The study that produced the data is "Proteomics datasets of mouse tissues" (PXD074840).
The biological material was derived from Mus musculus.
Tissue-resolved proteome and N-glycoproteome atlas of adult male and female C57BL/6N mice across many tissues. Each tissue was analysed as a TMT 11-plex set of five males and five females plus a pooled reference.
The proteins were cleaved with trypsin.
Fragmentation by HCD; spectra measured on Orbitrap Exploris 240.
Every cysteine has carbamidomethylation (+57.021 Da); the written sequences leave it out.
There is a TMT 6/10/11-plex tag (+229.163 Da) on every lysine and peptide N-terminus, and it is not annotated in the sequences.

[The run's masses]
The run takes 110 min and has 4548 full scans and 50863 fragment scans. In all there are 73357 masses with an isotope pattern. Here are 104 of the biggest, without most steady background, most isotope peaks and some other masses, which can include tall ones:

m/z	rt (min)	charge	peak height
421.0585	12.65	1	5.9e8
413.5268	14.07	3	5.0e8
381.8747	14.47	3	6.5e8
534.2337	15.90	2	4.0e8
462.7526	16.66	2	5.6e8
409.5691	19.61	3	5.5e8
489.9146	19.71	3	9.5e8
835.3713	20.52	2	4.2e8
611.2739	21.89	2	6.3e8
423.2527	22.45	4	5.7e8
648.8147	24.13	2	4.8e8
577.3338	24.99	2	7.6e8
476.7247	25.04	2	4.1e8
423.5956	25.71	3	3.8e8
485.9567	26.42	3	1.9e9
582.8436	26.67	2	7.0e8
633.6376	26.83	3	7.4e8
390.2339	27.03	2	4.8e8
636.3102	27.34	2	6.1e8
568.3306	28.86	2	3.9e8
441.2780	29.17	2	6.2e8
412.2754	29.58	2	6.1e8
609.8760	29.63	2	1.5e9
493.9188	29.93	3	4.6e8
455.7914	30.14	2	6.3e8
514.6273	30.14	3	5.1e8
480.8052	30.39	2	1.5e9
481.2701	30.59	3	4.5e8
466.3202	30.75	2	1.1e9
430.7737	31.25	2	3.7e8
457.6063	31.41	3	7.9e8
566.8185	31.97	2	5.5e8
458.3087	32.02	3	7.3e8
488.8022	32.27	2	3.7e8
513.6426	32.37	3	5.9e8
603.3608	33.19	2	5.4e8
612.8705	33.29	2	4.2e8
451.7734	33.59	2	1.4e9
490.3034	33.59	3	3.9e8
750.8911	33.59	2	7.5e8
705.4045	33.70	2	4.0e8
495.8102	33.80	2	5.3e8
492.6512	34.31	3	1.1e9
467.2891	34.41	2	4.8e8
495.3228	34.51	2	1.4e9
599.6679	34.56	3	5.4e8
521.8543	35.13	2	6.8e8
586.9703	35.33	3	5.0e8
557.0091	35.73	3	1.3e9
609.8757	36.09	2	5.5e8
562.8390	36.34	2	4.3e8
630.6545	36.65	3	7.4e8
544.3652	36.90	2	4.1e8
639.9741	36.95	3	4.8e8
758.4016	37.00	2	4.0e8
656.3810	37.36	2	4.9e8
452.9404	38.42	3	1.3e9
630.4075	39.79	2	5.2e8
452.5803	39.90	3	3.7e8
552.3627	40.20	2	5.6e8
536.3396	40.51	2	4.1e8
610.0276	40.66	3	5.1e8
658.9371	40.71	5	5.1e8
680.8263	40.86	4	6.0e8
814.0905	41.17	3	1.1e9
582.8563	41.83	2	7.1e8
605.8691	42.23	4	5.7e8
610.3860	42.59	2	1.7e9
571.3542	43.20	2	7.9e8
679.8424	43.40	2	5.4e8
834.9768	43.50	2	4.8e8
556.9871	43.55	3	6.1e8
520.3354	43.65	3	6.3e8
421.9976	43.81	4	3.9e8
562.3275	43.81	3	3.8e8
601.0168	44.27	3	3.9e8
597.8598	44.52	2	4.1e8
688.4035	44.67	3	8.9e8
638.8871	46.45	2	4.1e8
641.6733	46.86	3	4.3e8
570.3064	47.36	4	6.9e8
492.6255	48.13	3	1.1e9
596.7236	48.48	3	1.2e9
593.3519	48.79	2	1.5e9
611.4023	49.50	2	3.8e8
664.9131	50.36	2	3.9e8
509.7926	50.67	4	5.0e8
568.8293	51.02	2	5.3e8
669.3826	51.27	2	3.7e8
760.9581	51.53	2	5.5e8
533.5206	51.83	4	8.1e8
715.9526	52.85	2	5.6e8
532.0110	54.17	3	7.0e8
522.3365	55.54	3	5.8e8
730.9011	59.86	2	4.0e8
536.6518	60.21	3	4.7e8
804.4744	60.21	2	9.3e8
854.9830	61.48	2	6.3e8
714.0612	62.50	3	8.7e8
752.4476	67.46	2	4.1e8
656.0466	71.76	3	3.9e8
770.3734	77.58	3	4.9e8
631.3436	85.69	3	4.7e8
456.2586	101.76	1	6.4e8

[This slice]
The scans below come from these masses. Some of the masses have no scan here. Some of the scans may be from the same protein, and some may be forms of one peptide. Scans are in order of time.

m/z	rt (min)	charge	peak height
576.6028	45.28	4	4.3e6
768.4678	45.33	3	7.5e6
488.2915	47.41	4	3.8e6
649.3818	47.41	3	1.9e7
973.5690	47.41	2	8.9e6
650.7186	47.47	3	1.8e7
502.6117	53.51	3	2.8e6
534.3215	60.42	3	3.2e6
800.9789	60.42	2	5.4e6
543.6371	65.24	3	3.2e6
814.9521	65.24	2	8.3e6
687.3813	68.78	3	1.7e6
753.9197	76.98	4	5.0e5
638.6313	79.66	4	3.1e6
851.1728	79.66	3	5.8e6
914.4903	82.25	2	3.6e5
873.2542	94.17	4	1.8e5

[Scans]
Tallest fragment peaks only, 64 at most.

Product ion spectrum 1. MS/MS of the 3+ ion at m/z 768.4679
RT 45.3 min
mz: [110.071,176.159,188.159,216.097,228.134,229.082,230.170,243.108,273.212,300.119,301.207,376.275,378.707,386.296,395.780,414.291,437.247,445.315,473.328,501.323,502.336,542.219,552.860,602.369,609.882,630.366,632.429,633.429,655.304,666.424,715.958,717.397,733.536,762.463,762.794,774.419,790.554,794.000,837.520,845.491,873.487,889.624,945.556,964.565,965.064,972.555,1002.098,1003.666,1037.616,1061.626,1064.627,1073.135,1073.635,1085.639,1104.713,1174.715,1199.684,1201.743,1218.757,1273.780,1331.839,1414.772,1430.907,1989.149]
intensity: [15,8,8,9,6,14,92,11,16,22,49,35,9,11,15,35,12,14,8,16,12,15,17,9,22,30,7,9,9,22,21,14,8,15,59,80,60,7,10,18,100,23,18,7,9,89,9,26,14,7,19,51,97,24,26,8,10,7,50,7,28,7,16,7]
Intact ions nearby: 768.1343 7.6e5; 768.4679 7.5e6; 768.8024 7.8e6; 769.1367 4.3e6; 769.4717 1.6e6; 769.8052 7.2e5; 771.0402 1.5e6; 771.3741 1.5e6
Assignment: AISESGVVINTNVGKK (almost certain, 99%)
Fragment annotation: [(376.275, "y1"), (733.536, "y2"), (790.554, "y3"), (395.780, "y3++"), (889.624, "y4"), (445.315, "y4++"), (1003.666, "y5"), (502.336, "y5++"), (1104.713, "y6"), (552.860, "y6++"), (1218.757, "y7"), (609.882, "y7++"), (1331.839, "y8"), (666.424, "y8++"), (1430.907, "y9"), (715.958, "y9++"), (794.000, "y11++"), (837.520, "y12++"), (945.556, "y14++"), (1002.098, "y15++"), (301.207, "b1"), (414.291, "b2"), (501.323, "b3"), (630.366, "b4"), (717.397, "b5"), (774.419, "b6"), (873.487, "b7"), (972.555, "b8"), (1085.639, "b9"), (1199.684, "b10"), (1414.772, "b12"), (964.565, "b15++"), (273.212, "a1"), (386.296, "a2"), (473.328, "a3"), (602.369, "a4"), (845.491, "a7"), (762.463, "precursor-H2O+++"), (762.794, "precursor-NH3+++"), (216.097, "internal NT"), (228.134, "internal IN"), (230.170, "intact tag"), (965.064, "b15++ iso1")]

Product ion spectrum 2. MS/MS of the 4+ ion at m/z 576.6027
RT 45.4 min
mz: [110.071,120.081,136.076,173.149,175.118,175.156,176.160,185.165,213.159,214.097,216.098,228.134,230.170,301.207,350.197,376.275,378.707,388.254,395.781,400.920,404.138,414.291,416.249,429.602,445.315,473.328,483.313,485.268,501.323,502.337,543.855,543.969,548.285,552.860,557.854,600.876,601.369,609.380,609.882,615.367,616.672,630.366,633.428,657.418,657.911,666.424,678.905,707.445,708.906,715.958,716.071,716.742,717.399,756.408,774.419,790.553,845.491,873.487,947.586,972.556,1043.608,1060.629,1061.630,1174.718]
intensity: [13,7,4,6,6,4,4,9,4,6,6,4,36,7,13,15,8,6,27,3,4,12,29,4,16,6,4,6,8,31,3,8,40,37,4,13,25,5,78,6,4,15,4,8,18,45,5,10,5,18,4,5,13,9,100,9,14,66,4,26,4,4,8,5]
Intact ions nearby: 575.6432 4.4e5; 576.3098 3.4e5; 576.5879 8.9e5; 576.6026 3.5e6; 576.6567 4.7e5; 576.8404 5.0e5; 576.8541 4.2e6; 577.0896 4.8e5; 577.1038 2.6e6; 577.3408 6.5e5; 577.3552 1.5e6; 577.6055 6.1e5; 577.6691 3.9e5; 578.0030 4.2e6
Same neutral mass as scan 1, at another charge and at about the same time. Recurring here: scan 1's y3, y3++, y4++, y5++, y6++, y7++, y8++ and y9++.
Assignment: AISESGVVINTNVGKK (almost certain, 99%)
Fragment annotation: [(376.275, "y1"), (790.553, "y3"), (395.781, "y3++"), (445.315, "y4++"), (502.337, "y5++"), (552.860, "y6++"), (609.882, "y7++"), (666.424, "y8++"), (715.958, "y9++"), (301.207, "b1"), (414.291, "b2"), (501.323, "b3"), (630.366, "b4"), (717.399, "b5"), (774.419, "b6"), (873.487, "b7"), (972.556, "b8"), (543.855, "y6-H2O++"), (600.876, "y7-H2O++"), (601.369, "y7-NH3++"), (657.418, "y8-H2O++"), (657.911, "y8-NH3++"), (707.445, "y9-NH3++"), (483.313, "b3-H2O"), (756.408, "b6-H2O"), (473.328, "a3"), (845.491, "a7"), (185.165, "internal VI-CO"), (213.159, "internal VI"), (216.098, "internal NT"), (228.134, "internal IN"), (230.170, "intact tag")]

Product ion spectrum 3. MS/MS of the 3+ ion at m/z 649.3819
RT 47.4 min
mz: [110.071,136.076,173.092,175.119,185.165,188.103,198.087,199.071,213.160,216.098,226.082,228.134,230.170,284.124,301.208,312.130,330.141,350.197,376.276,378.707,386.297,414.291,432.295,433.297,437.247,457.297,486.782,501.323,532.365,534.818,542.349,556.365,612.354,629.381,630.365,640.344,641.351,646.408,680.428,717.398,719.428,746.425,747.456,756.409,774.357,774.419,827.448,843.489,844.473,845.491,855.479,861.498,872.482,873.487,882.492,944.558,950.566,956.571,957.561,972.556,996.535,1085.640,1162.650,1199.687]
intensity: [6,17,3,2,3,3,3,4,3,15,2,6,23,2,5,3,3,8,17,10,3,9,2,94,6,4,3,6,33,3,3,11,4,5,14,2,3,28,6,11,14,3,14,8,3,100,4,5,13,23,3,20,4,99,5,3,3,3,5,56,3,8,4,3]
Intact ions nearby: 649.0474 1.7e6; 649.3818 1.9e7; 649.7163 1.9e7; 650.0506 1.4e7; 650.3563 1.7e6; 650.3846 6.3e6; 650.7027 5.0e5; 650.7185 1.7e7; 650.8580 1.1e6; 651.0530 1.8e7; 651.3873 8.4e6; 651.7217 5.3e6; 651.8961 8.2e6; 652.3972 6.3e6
Compared with scan 2, this peptide measures about 357.26 Da lighter. Recurring here: scan 2's b2, b3, b4, b5, b6, b7, b8 and y1. Shifted by that mass: that scan's y3 to 433.297 (y2 here).
Assignment: AISESGVVINTNVGK (almost certain, 99%)
Fragment annotation: [(376.276, "y1"), (433.297, "y2"), (532.365, "y3"), (646.408, "y4"), (747.456, "y5"), (861.498, "y6"), (301.208, "b1"), (414.291, "b2"), (501.323, "b3"), (630.365, "b4"), (717.398, "b5"), (774.419, "b6"), (873.487, "b7"), (972.556, "b8"), (1085.640, "b9"), (1199.687, "b10"), (629.381, "y4-NH3"), (843.489, "y6-H2O"), (844.473, "y6-NH3"), (956.571, "y7-H2O"), (957.561, "y7-NH3"), (612.354, "b4-H2O"), (756.409, "b6-H2O"), (855.479, "b7-H2O"), (386.297, "a2"), (746.425, "a6"), (845.491, "a7"), (944.558, "a8"), (185.165, "internal VI-CO"), (188.103, "internal NT-CO"), (198.087, "internal NT-H2O"), (213.160, "internal VI"), (216.098, "internal NT"), (228.134, "internal IN"), (312.130, "internal NTN-H2O"), (330.141, "internal NTN"), (230.170, "intact tag")]

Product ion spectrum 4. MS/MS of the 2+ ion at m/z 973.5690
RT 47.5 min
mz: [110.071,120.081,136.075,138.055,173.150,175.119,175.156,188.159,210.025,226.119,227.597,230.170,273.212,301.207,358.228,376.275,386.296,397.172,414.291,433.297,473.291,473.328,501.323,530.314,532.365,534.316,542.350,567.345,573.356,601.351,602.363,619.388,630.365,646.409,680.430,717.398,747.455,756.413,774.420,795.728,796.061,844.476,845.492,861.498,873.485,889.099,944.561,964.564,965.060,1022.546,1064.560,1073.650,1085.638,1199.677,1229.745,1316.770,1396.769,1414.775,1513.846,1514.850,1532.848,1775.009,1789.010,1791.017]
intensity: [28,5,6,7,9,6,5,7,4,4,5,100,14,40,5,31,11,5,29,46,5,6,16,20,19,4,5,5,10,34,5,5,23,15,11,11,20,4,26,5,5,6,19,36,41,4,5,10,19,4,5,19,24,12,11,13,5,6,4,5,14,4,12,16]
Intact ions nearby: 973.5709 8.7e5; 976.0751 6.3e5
The same neutral mass as scan 3, at another charge and at about the same time. Shared peaks include that scan's b9, b10, y1, y2, y3, y4, y5 and y6.
Assignment: AISESGVVINTNVGK (almost certain, 99%)
Fragment annotation: [(376.275, "y1"), (433.297, "y2"), (532.365, "y3"), (646.409, "y4"), (747.455, "y5"), (861.498, "y6"), (1073.650, "y8"), (1229.745, "y10"), (1316.770, "y11"), (1532.848, "y13"), (301.207, "b1"), (414.291, "b2"), (501.323, "b3"), (630.365, "b4"), (717.398, "b5"), (774.420, "b6"), (873.485, "b7"), (1085.638, "b9"), (1199.677, "b10"), (1414.775, "b12"), (1513.846, "b13"), (844.476, "y6-NH3"), (756.413, "b6-H2O"), (1396.769, "b12-H2O"), (273.212, "a1"), (386.296, "a2"), (473.328, "a3"), (845.492, "a7"), (964.564, "precursor-H2O++"), (965.060, "precursor-NH3++"), (230.170, "intact tag"), (1514.850, "b13 iso1")]

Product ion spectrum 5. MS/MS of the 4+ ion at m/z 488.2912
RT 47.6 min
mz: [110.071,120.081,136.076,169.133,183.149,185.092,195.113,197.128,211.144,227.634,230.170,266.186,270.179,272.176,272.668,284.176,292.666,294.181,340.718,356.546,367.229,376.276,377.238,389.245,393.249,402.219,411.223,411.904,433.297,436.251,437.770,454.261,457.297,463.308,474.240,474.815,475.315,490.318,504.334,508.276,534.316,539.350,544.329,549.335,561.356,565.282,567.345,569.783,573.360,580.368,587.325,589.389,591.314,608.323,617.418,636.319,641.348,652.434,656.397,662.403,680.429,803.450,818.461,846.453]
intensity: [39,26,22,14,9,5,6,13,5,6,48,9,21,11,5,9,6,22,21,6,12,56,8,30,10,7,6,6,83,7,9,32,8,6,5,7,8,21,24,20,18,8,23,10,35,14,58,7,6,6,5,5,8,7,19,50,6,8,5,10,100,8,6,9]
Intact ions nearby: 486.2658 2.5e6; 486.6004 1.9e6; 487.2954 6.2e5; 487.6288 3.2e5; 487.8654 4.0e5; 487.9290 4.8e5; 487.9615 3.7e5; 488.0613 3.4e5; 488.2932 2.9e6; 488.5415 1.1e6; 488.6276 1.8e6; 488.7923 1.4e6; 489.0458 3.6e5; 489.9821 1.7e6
Assignment: HSLLPPVVDTTQGK (almost certain, 99%)
Fragment annotation: [(376.276, "y1"), (433.297, "y2"), (561.356, "y3"), (662.403, "y4"), (367.229, "b1"), (454.261, "b2"), (227.634, "b2++"), (567.345, "b3"), (284.176, "b3++"), (680.429, "b4"), (340.718, "b4++"), (389.245, "b5++"), (437.770, "b6++"), (544.329, "y3-NH3"), (272.668, "y3-NH3++"), (436.251, "b2-H2O"), (549.335, "b3-H2O"), (539.350, "a3"), (652.434, "a4"), (169.133, "internal PV-CO"), (183.149, "internal LP-CO"), (195.113, "internal PP"), (197.128, "internal PV"), (211.144, "internal LP"), (294.181, "internal PPV"), (393.249, "internal PPVV"), (411.223, "internal PVVD"), (508.276, "internal PPVVD"), (110.071, "imm H"), (230.170, "intact tag")]

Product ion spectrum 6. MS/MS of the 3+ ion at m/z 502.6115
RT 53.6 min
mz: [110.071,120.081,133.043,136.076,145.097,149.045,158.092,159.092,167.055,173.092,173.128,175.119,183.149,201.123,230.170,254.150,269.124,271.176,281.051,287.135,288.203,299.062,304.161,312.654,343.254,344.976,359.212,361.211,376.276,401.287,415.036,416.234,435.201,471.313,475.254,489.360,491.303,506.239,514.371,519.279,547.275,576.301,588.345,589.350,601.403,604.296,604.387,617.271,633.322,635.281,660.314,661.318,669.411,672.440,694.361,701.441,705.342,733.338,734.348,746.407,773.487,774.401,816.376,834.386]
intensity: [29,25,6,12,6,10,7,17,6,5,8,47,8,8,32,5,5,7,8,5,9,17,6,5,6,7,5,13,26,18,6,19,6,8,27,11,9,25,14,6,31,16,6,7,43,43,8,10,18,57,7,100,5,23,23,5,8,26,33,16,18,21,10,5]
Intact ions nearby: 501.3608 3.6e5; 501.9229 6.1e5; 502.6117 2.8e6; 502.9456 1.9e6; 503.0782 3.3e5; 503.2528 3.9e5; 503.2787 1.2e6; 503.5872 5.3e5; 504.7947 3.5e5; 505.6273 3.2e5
Assignment: MNEETASLLLR (almost certain, 99%)
Fragment annotation: [(175.119, "y1"), (288.203, "y2"), (401.287, "y3"), (514.371, "y4"), (601.403, "y5"), (672.440, "y6"), (773.487, "y7"), (361.211, "b1"), (475.254, "b2"), (604.296, "b3"), (733.338, "b4"), (834.386, "b5"), (158.092, "y1-NH3"), (271.176, "y2-NH3"), (816.376, "b5-H2O"), (576.301, "a3"), (705.342, "a4"), (230.170, "intact tag")]
Likely co-fragmented peptide: EGMNIVEAMER, 3+, precursor 503.25. Ions: y2 304.161, b2 416.234, y3 435.201, y4 506.239, b3 547.275, y5 635.281, b4 661.318, y6 734.348, b5 774.401

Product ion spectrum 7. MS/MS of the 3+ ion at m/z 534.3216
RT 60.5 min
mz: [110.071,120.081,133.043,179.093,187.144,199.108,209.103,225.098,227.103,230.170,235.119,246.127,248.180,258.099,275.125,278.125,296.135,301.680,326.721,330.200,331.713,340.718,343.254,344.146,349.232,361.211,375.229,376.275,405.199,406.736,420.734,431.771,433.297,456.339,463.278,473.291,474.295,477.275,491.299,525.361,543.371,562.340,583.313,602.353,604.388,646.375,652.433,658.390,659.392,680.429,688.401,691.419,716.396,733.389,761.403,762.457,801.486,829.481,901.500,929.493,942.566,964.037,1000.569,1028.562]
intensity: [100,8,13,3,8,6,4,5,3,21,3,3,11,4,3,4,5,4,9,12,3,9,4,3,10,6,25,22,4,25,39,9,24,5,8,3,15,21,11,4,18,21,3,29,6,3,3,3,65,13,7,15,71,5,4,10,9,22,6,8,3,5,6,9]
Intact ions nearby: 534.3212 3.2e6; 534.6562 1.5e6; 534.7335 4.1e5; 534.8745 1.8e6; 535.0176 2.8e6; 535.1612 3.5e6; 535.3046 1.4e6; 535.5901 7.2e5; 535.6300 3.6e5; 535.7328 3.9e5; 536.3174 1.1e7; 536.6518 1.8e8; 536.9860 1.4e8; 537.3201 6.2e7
Assignment: MLQNLLPEGK (almost certain, 99%)
Fragment annotation: [(376.275, "y1"), (433.297, "y2"), (562.340, "y3"), (659.392, "y4"), (330.200, "y4++"), (361.211, "b1"), (474.295, "b2"), (602.353, "b3"), (716.396, "b4"), (829.481, "b5"), (942.566, "b6"), (491.299, "y7-H2O++"), (688.401, "a4"), (801.486, "a5"), (230.170, "intact tag")]

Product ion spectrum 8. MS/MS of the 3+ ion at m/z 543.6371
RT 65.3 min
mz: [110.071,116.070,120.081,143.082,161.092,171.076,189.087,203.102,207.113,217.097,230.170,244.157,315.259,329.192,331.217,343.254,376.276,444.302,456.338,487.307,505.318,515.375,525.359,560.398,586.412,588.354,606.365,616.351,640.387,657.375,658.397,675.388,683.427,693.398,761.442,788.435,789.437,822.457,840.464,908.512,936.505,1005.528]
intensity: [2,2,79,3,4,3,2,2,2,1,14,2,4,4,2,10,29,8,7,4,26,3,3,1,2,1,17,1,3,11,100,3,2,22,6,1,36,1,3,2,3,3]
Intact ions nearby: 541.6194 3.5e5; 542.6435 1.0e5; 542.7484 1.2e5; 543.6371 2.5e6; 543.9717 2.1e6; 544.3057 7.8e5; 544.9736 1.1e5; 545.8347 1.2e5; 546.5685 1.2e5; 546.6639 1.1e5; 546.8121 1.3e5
Assignment: ILSDMFSTEK (almost certain, 99%)
Fragment annotation: [(376.276, "y1"), (505.318, "y2"), (606.365, "y3"), (693.398, "y4"), (840.464, "y5"), (343.254, "b1"), (456.338, "b2"), (658.397, "b4"), (789.437, "b5"), (936.505, "b6"), (487.307, "y2-H2O"), (244.157, "y2-H2O++"), (588.354, "y3-H2O"), (675.388, "y4-H2O"), (822.457, "y5-H2O"), (525.359, "b3-H2O"), (640.387, "b4-H2O"), (1005.528, "b7-H2O"), (315.259, "a1"), (515.375, "a3"), (761.442, "a5"), (908.512, "a6"), (161.092, "internal ST-CO"), (171.076, "internal ST-H2O"), (189.087, "internal ST"), (120.081, "imm F"), (230.170, "intact tag")]

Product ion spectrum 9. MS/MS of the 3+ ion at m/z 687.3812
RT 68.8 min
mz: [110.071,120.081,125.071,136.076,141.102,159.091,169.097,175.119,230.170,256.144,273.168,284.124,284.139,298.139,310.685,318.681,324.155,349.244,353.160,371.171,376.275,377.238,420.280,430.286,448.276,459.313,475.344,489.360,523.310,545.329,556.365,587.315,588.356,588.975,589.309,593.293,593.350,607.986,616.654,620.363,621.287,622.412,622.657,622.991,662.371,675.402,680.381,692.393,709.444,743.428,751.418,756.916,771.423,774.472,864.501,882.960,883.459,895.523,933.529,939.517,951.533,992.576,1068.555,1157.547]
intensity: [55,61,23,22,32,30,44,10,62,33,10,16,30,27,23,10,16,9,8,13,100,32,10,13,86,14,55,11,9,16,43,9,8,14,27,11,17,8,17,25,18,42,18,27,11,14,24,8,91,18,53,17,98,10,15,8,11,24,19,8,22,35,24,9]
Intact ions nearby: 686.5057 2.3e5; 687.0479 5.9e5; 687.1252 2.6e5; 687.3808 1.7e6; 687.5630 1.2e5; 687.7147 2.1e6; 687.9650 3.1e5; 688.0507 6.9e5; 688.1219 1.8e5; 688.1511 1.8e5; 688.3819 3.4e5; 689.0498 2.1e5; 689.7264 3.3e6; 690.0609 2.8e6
Assignment: FAPPEPAEPWSFVK (almost certain, 99%)
Fragment annotation: [(376.275, "y1"), (475.344, "y2"), (622.412, "y3"), (709.444, "y4"), (895.523, "y5"), (992.576, "y6"), (377.238, "b1"), (448.276, "b2"), (545.329, "b3"), (771.423, "b5"), (939.517, "b7"), (1068.555, "b8"), (349.244, "a1"), (420.280, "a2"), (743.428, "a5"), (141.102, "internal AP-CO"), (169.097, "internal AP"), (256.144, "internal PW-CO"), (284.139, "internal PW"), (298.139, "internal EPA"), (324.155, "internal PPE"), (353.160, "internal PWS-H2O"), (371.171, "internal PWS"), (621.287, "internal PPEPAE"), (120.081, "imm F"), (159.091, "imm W"), (230.170, "intact tag")]

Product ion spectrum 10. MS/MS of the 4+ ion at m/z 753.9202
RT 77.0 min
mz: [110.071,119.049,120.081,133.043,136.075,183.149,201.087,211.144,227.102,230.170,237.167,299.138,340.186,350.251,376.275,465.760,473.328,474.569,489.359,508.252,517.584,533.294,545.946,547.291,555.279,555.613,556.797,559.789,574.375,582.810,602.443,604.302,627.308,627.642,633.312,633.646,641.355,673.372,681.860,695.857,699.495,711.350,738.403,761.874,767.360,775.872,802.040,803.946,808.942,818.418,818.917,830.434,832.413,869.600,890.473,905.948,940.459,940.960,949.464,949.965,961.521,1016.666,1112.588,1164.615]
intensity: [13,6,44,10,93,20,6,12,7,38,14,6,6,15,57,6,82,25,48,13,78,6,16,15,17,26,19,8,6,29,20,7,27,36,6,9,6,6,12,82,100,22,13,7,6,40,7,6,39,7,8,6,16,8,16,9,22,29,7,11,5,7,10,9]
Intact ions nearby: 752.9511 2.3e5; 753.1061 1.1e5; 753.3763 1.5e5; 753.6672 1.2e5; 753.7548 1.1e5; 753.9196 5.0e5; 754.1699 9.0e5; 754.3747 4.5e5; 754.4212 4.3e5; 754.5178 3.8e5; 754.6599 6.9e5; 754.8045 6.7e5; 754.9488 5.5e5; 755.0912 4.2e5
Assignment: RPQTVEGDHGDEIFSVFGIPLLK (almost certain, 99%)
Fragment annotation: [(376.275, "y1"), (489.359, "y2"), (602.443, "y3"), (699.495, "y4"), (350.251, "y4++"), (869.600, "y6"), (1016.666, "y7"), (1112.588, "b8"), (556.797, "b8++"), (711.350, "b11++"), (474.569, "b11+++"), (775.872, "b12++"), (517.584, "b12+++"), (832.413, "b13++"), (555.279, "b13+++"), (905.948, "b14++"), (604.302, "b14+++"), (949.464, "b15++"), (633.312, "b15+++"), (767.360, "b12-NH3++"), (940.459, "b15-H2O++"), (183.149, "internal IP-CO"), (211.144, "internal IP"), (110.071, "imm H"), (120.081, "imm F"), (230.170, "intact tag"), (555.613, "b13+++ iso1"), (633.646, "b15+++ iso1"), (940.960, "b15-H2O++ iso1"), (949.965, "b15++ iso1")]

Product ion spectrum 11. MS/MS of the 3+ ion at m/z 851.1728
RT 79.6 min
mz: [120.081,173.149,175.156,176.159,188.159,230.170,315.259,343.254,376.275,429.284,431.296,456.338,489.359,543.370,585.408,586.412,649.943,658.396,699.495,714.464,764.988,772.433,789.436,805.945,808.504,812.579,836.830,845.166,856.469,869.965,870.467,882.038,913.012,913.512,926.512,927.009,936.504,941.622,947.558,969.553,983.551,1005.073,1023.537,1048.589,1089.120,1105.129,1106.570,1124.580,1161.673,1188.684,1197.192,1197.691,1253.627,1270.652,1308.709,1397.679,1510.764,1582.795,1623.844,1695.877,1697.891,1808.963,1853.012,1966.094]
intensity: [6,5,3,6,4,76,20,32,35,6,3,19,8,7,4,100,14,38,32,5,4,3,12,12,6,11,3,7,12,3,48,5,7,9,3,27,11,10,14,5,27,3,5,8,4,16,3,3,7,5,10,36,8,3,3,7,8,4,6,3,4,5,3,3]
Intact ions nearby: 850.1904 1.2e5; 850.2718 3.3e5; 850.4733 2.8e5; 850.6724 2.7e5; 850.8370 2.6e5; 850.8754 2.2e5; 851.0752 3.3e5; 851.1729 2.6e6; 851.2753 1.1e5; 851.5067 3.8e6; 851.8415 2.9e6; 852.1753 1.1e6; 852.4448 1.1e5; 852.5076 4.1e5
Against scan 8, this peptide measures about 922.61 Da heavier. The peaks in common include that scan's b1, b2, b4, b5, b6 and y1.
Assignment: ILSDMFSTEKEILPLK (almost certain, 99%)
Fragment annotation: [(376.275, "y1"), (489.359, "y2"), (586.412, "y3"), (699.495, "y4"), (812.579, "y5"), (941.622, "y6"), (649.943, "y7++"), (714.464, "y8++"), (764.988, "y9++"), (808.504, "y10++"), (882.038, "y11++"), (947.558, "y12++"), (1005.073, "y13++"), (1048.589, "y14++"), (1105.129, "y15++"), (343.254, "b1"), (456.338, "b2"), (543.370, "b3"), (658.396, "b4"), (789.436, "b5"), (936.504, "b6"), (1023.537, "b7"), (1124.580, "b8"), (1253.627, "b9"), (805.945, "b10++"), (870.467, "b11++"), (1853.012, "b12"), (927.009, "b12++"), (1966.094, "b13"), (983.551, "b13++"), (1106.570, "b8-H2O"), (315.259, "a1"), (845.166, "precursor-H2O+++"), (120.081, "imm F"), (230.170, "intact tag")]

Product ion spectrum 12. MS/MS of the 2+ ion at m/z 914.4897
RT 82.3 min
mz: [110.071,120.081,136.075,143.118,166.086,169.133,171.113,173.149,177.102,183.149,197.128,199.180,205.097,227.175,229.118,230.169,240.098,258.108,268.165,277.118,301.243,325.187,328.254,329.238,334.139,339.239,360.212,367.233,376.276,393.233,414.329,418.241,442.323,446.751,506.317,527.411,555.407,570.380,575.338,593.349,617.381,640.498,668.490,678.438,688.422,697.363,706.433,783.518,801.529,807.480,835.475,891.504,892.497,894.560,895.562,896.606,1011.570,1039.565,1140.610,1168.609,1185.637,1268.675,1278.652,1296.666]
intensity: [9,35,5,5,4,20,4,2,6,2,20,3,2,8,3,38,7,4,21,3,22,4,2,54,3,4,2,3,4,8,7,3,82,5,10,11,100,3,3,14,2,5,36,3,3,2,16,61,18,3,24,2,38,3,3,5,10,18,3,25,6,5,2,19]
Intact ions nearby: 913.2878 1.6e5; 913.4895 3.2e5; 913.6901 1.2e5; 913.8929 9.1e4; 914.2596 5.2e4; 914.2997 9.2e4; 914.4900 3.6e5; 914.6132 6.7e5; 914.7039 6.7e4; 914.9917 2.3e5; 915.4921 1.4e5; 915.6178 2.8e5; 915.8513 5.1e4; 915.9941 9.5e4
Assignment: YISLEGFEQPVAVF (almost certain, 99%)
Fragment annotation: [(166.086, "y1"), (393.233, "b1"), (506.317, "b2"), (593.349, "b3"), (706.433, "b4"), (835.475, "b5"), (892.497, "b6"), (1039.565, "b7"), (1168.609, "b8"), (1296.666, "b9"), (575.338, "b3-H2O"), (688.422, "b4-H2O"), (1278.652, "b9-H2O"), (678.438, "a4"), (807.480, "a5"), (1011.570, "a7"), (1140.610, "a8"), (1268.675, "a9"), (268.165, "internal PVA"), (325.187, "internal QPV"), (334.139, "internal EGF"), (367.233, "internal PVAV"), (120.081, "imm F"), (136.075, "imm Y"), (230.169, "intact tag")]

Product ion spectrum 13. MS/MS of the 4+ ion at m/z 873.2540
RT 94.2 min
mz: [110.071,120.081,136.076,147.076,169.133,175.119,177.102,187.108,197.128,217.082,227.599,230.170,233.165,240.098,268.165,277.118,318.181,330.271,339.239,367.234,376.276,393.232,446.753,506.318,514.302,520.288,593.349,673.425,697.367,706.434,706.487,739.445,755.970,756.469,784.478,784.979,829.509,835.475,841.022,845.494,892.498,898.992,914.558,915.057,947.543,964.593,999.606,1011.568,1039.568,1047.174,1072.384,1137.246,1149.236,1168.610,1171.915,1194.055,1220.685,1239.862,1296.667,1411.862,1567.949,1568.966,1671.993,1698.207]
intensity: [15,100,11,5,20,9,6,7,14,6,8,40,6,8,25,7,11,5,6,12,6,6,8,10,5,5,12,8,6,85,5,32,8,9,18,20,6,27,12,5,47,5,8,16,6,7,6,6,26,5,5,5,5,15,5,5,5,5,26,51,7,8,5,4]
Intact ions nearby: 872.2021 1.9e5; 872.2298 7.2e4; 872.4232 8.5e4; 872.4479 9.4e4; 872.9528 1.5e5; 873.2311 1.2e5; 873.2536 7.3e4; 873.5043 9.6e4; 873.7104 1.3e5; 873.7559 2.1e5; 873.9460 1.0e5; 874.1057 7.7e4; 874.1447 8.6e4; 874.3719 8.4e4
Relative to scan 12, the neutral mass is about 1662.02 Da heavier. Recurring here: scan 12's b2, b3, b4, b5, b6, b7, b8 and b9.
Assignment: YISLEGFEQPVAVFLGVPFAKPPLGSLR (almost certain, 99%)
Fragment annotation: [(175.119, "y1"), (739.445, "y7"), (1411.862, "y11"), (755.970, "y12++"), (1567.949, "y13"), (784.478, "y13++"), (841.022, "y14++"), (914.558, "y15++"), (999.606, "y17++"), (393.232, "b1"), (506.318, "b2"), (593.349, "b3"), (706.434, "b4"), (835.475, "b5"), (892.498, "b6"), (1039.568, "b7"), (1168.610, "b8"), (1296.667, "b9"), (1011.568, "a7"), (169.133, "internal PV-CO"), (197.128, "internal PV"), (268.165, "internal PVA"), (277.118, "internal FE"), (318.181, "internal AVF"), (367.234, "internal PVAV"), (514.302, "internal PVAVF"), (673.425, "internal PFAK"), (120.081, "imm F"), (136.076, "imm Y"), (230.170, "intact tag"), (756.469, "y12++ iso1"), (784.979, "y13++ iso1"), (915.057, "y15++ iso1"), (1568.966, "y13 iso1")]

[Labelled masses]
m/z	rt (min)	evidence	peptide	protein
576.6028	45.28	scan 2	AISESGVVINTNVGKK	Ces1c
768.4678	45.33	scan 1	AISESGVVINTNVGKK	Ces1c
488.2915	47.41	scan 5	HSLLPPVVDTTQGK	Ces1c
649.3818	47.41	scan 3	AISESGVVINTNVGK	Ces1c
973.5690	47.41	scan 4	AISESGVVINTNVGK	Ces1c
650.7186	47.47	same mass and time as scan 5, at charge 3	HSLLPPVVDTTQGK	Ces1c
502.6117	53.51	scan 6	MNEETASLLLR	Ces1c
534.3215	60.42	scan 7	MLQNLLPEGK	Ces1c
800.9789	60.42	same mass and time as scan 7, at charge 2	MLQNLLPEGK	Ces1c
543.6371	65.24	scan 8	ILSDMFSTEK	Ces1c
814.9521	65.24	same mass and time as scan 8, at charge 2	ILSDMFSTEK	Ces1c
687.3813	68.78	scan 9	FAPPEPAEPWSFVK	Ces1c (or a close relative)
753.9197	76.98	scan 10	RPQTVEGDHGDEIFSVFGIPLLK	a variant or close relative of Ces1c
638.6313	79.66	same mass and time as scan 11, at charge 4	ILSDMFSTEKEILPLK	Ces1c
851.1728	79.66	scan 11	ILSDMFSTEKEILPLK	Ces1c
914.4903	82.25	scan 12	YISLEGFEQPVAVF	Ces1c
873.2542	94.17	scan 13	YISLEGFEQPVAVFLGVPFAKPPLGSLR	Ces1c

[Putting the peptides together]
- Scans 1, 2, 3, 4, 5, 6, 7, 8, 9, 10, 11, 12 and 13: 11 peptides of Carboxylesterase 1C (Ces1c, P23953) or of its close relatives.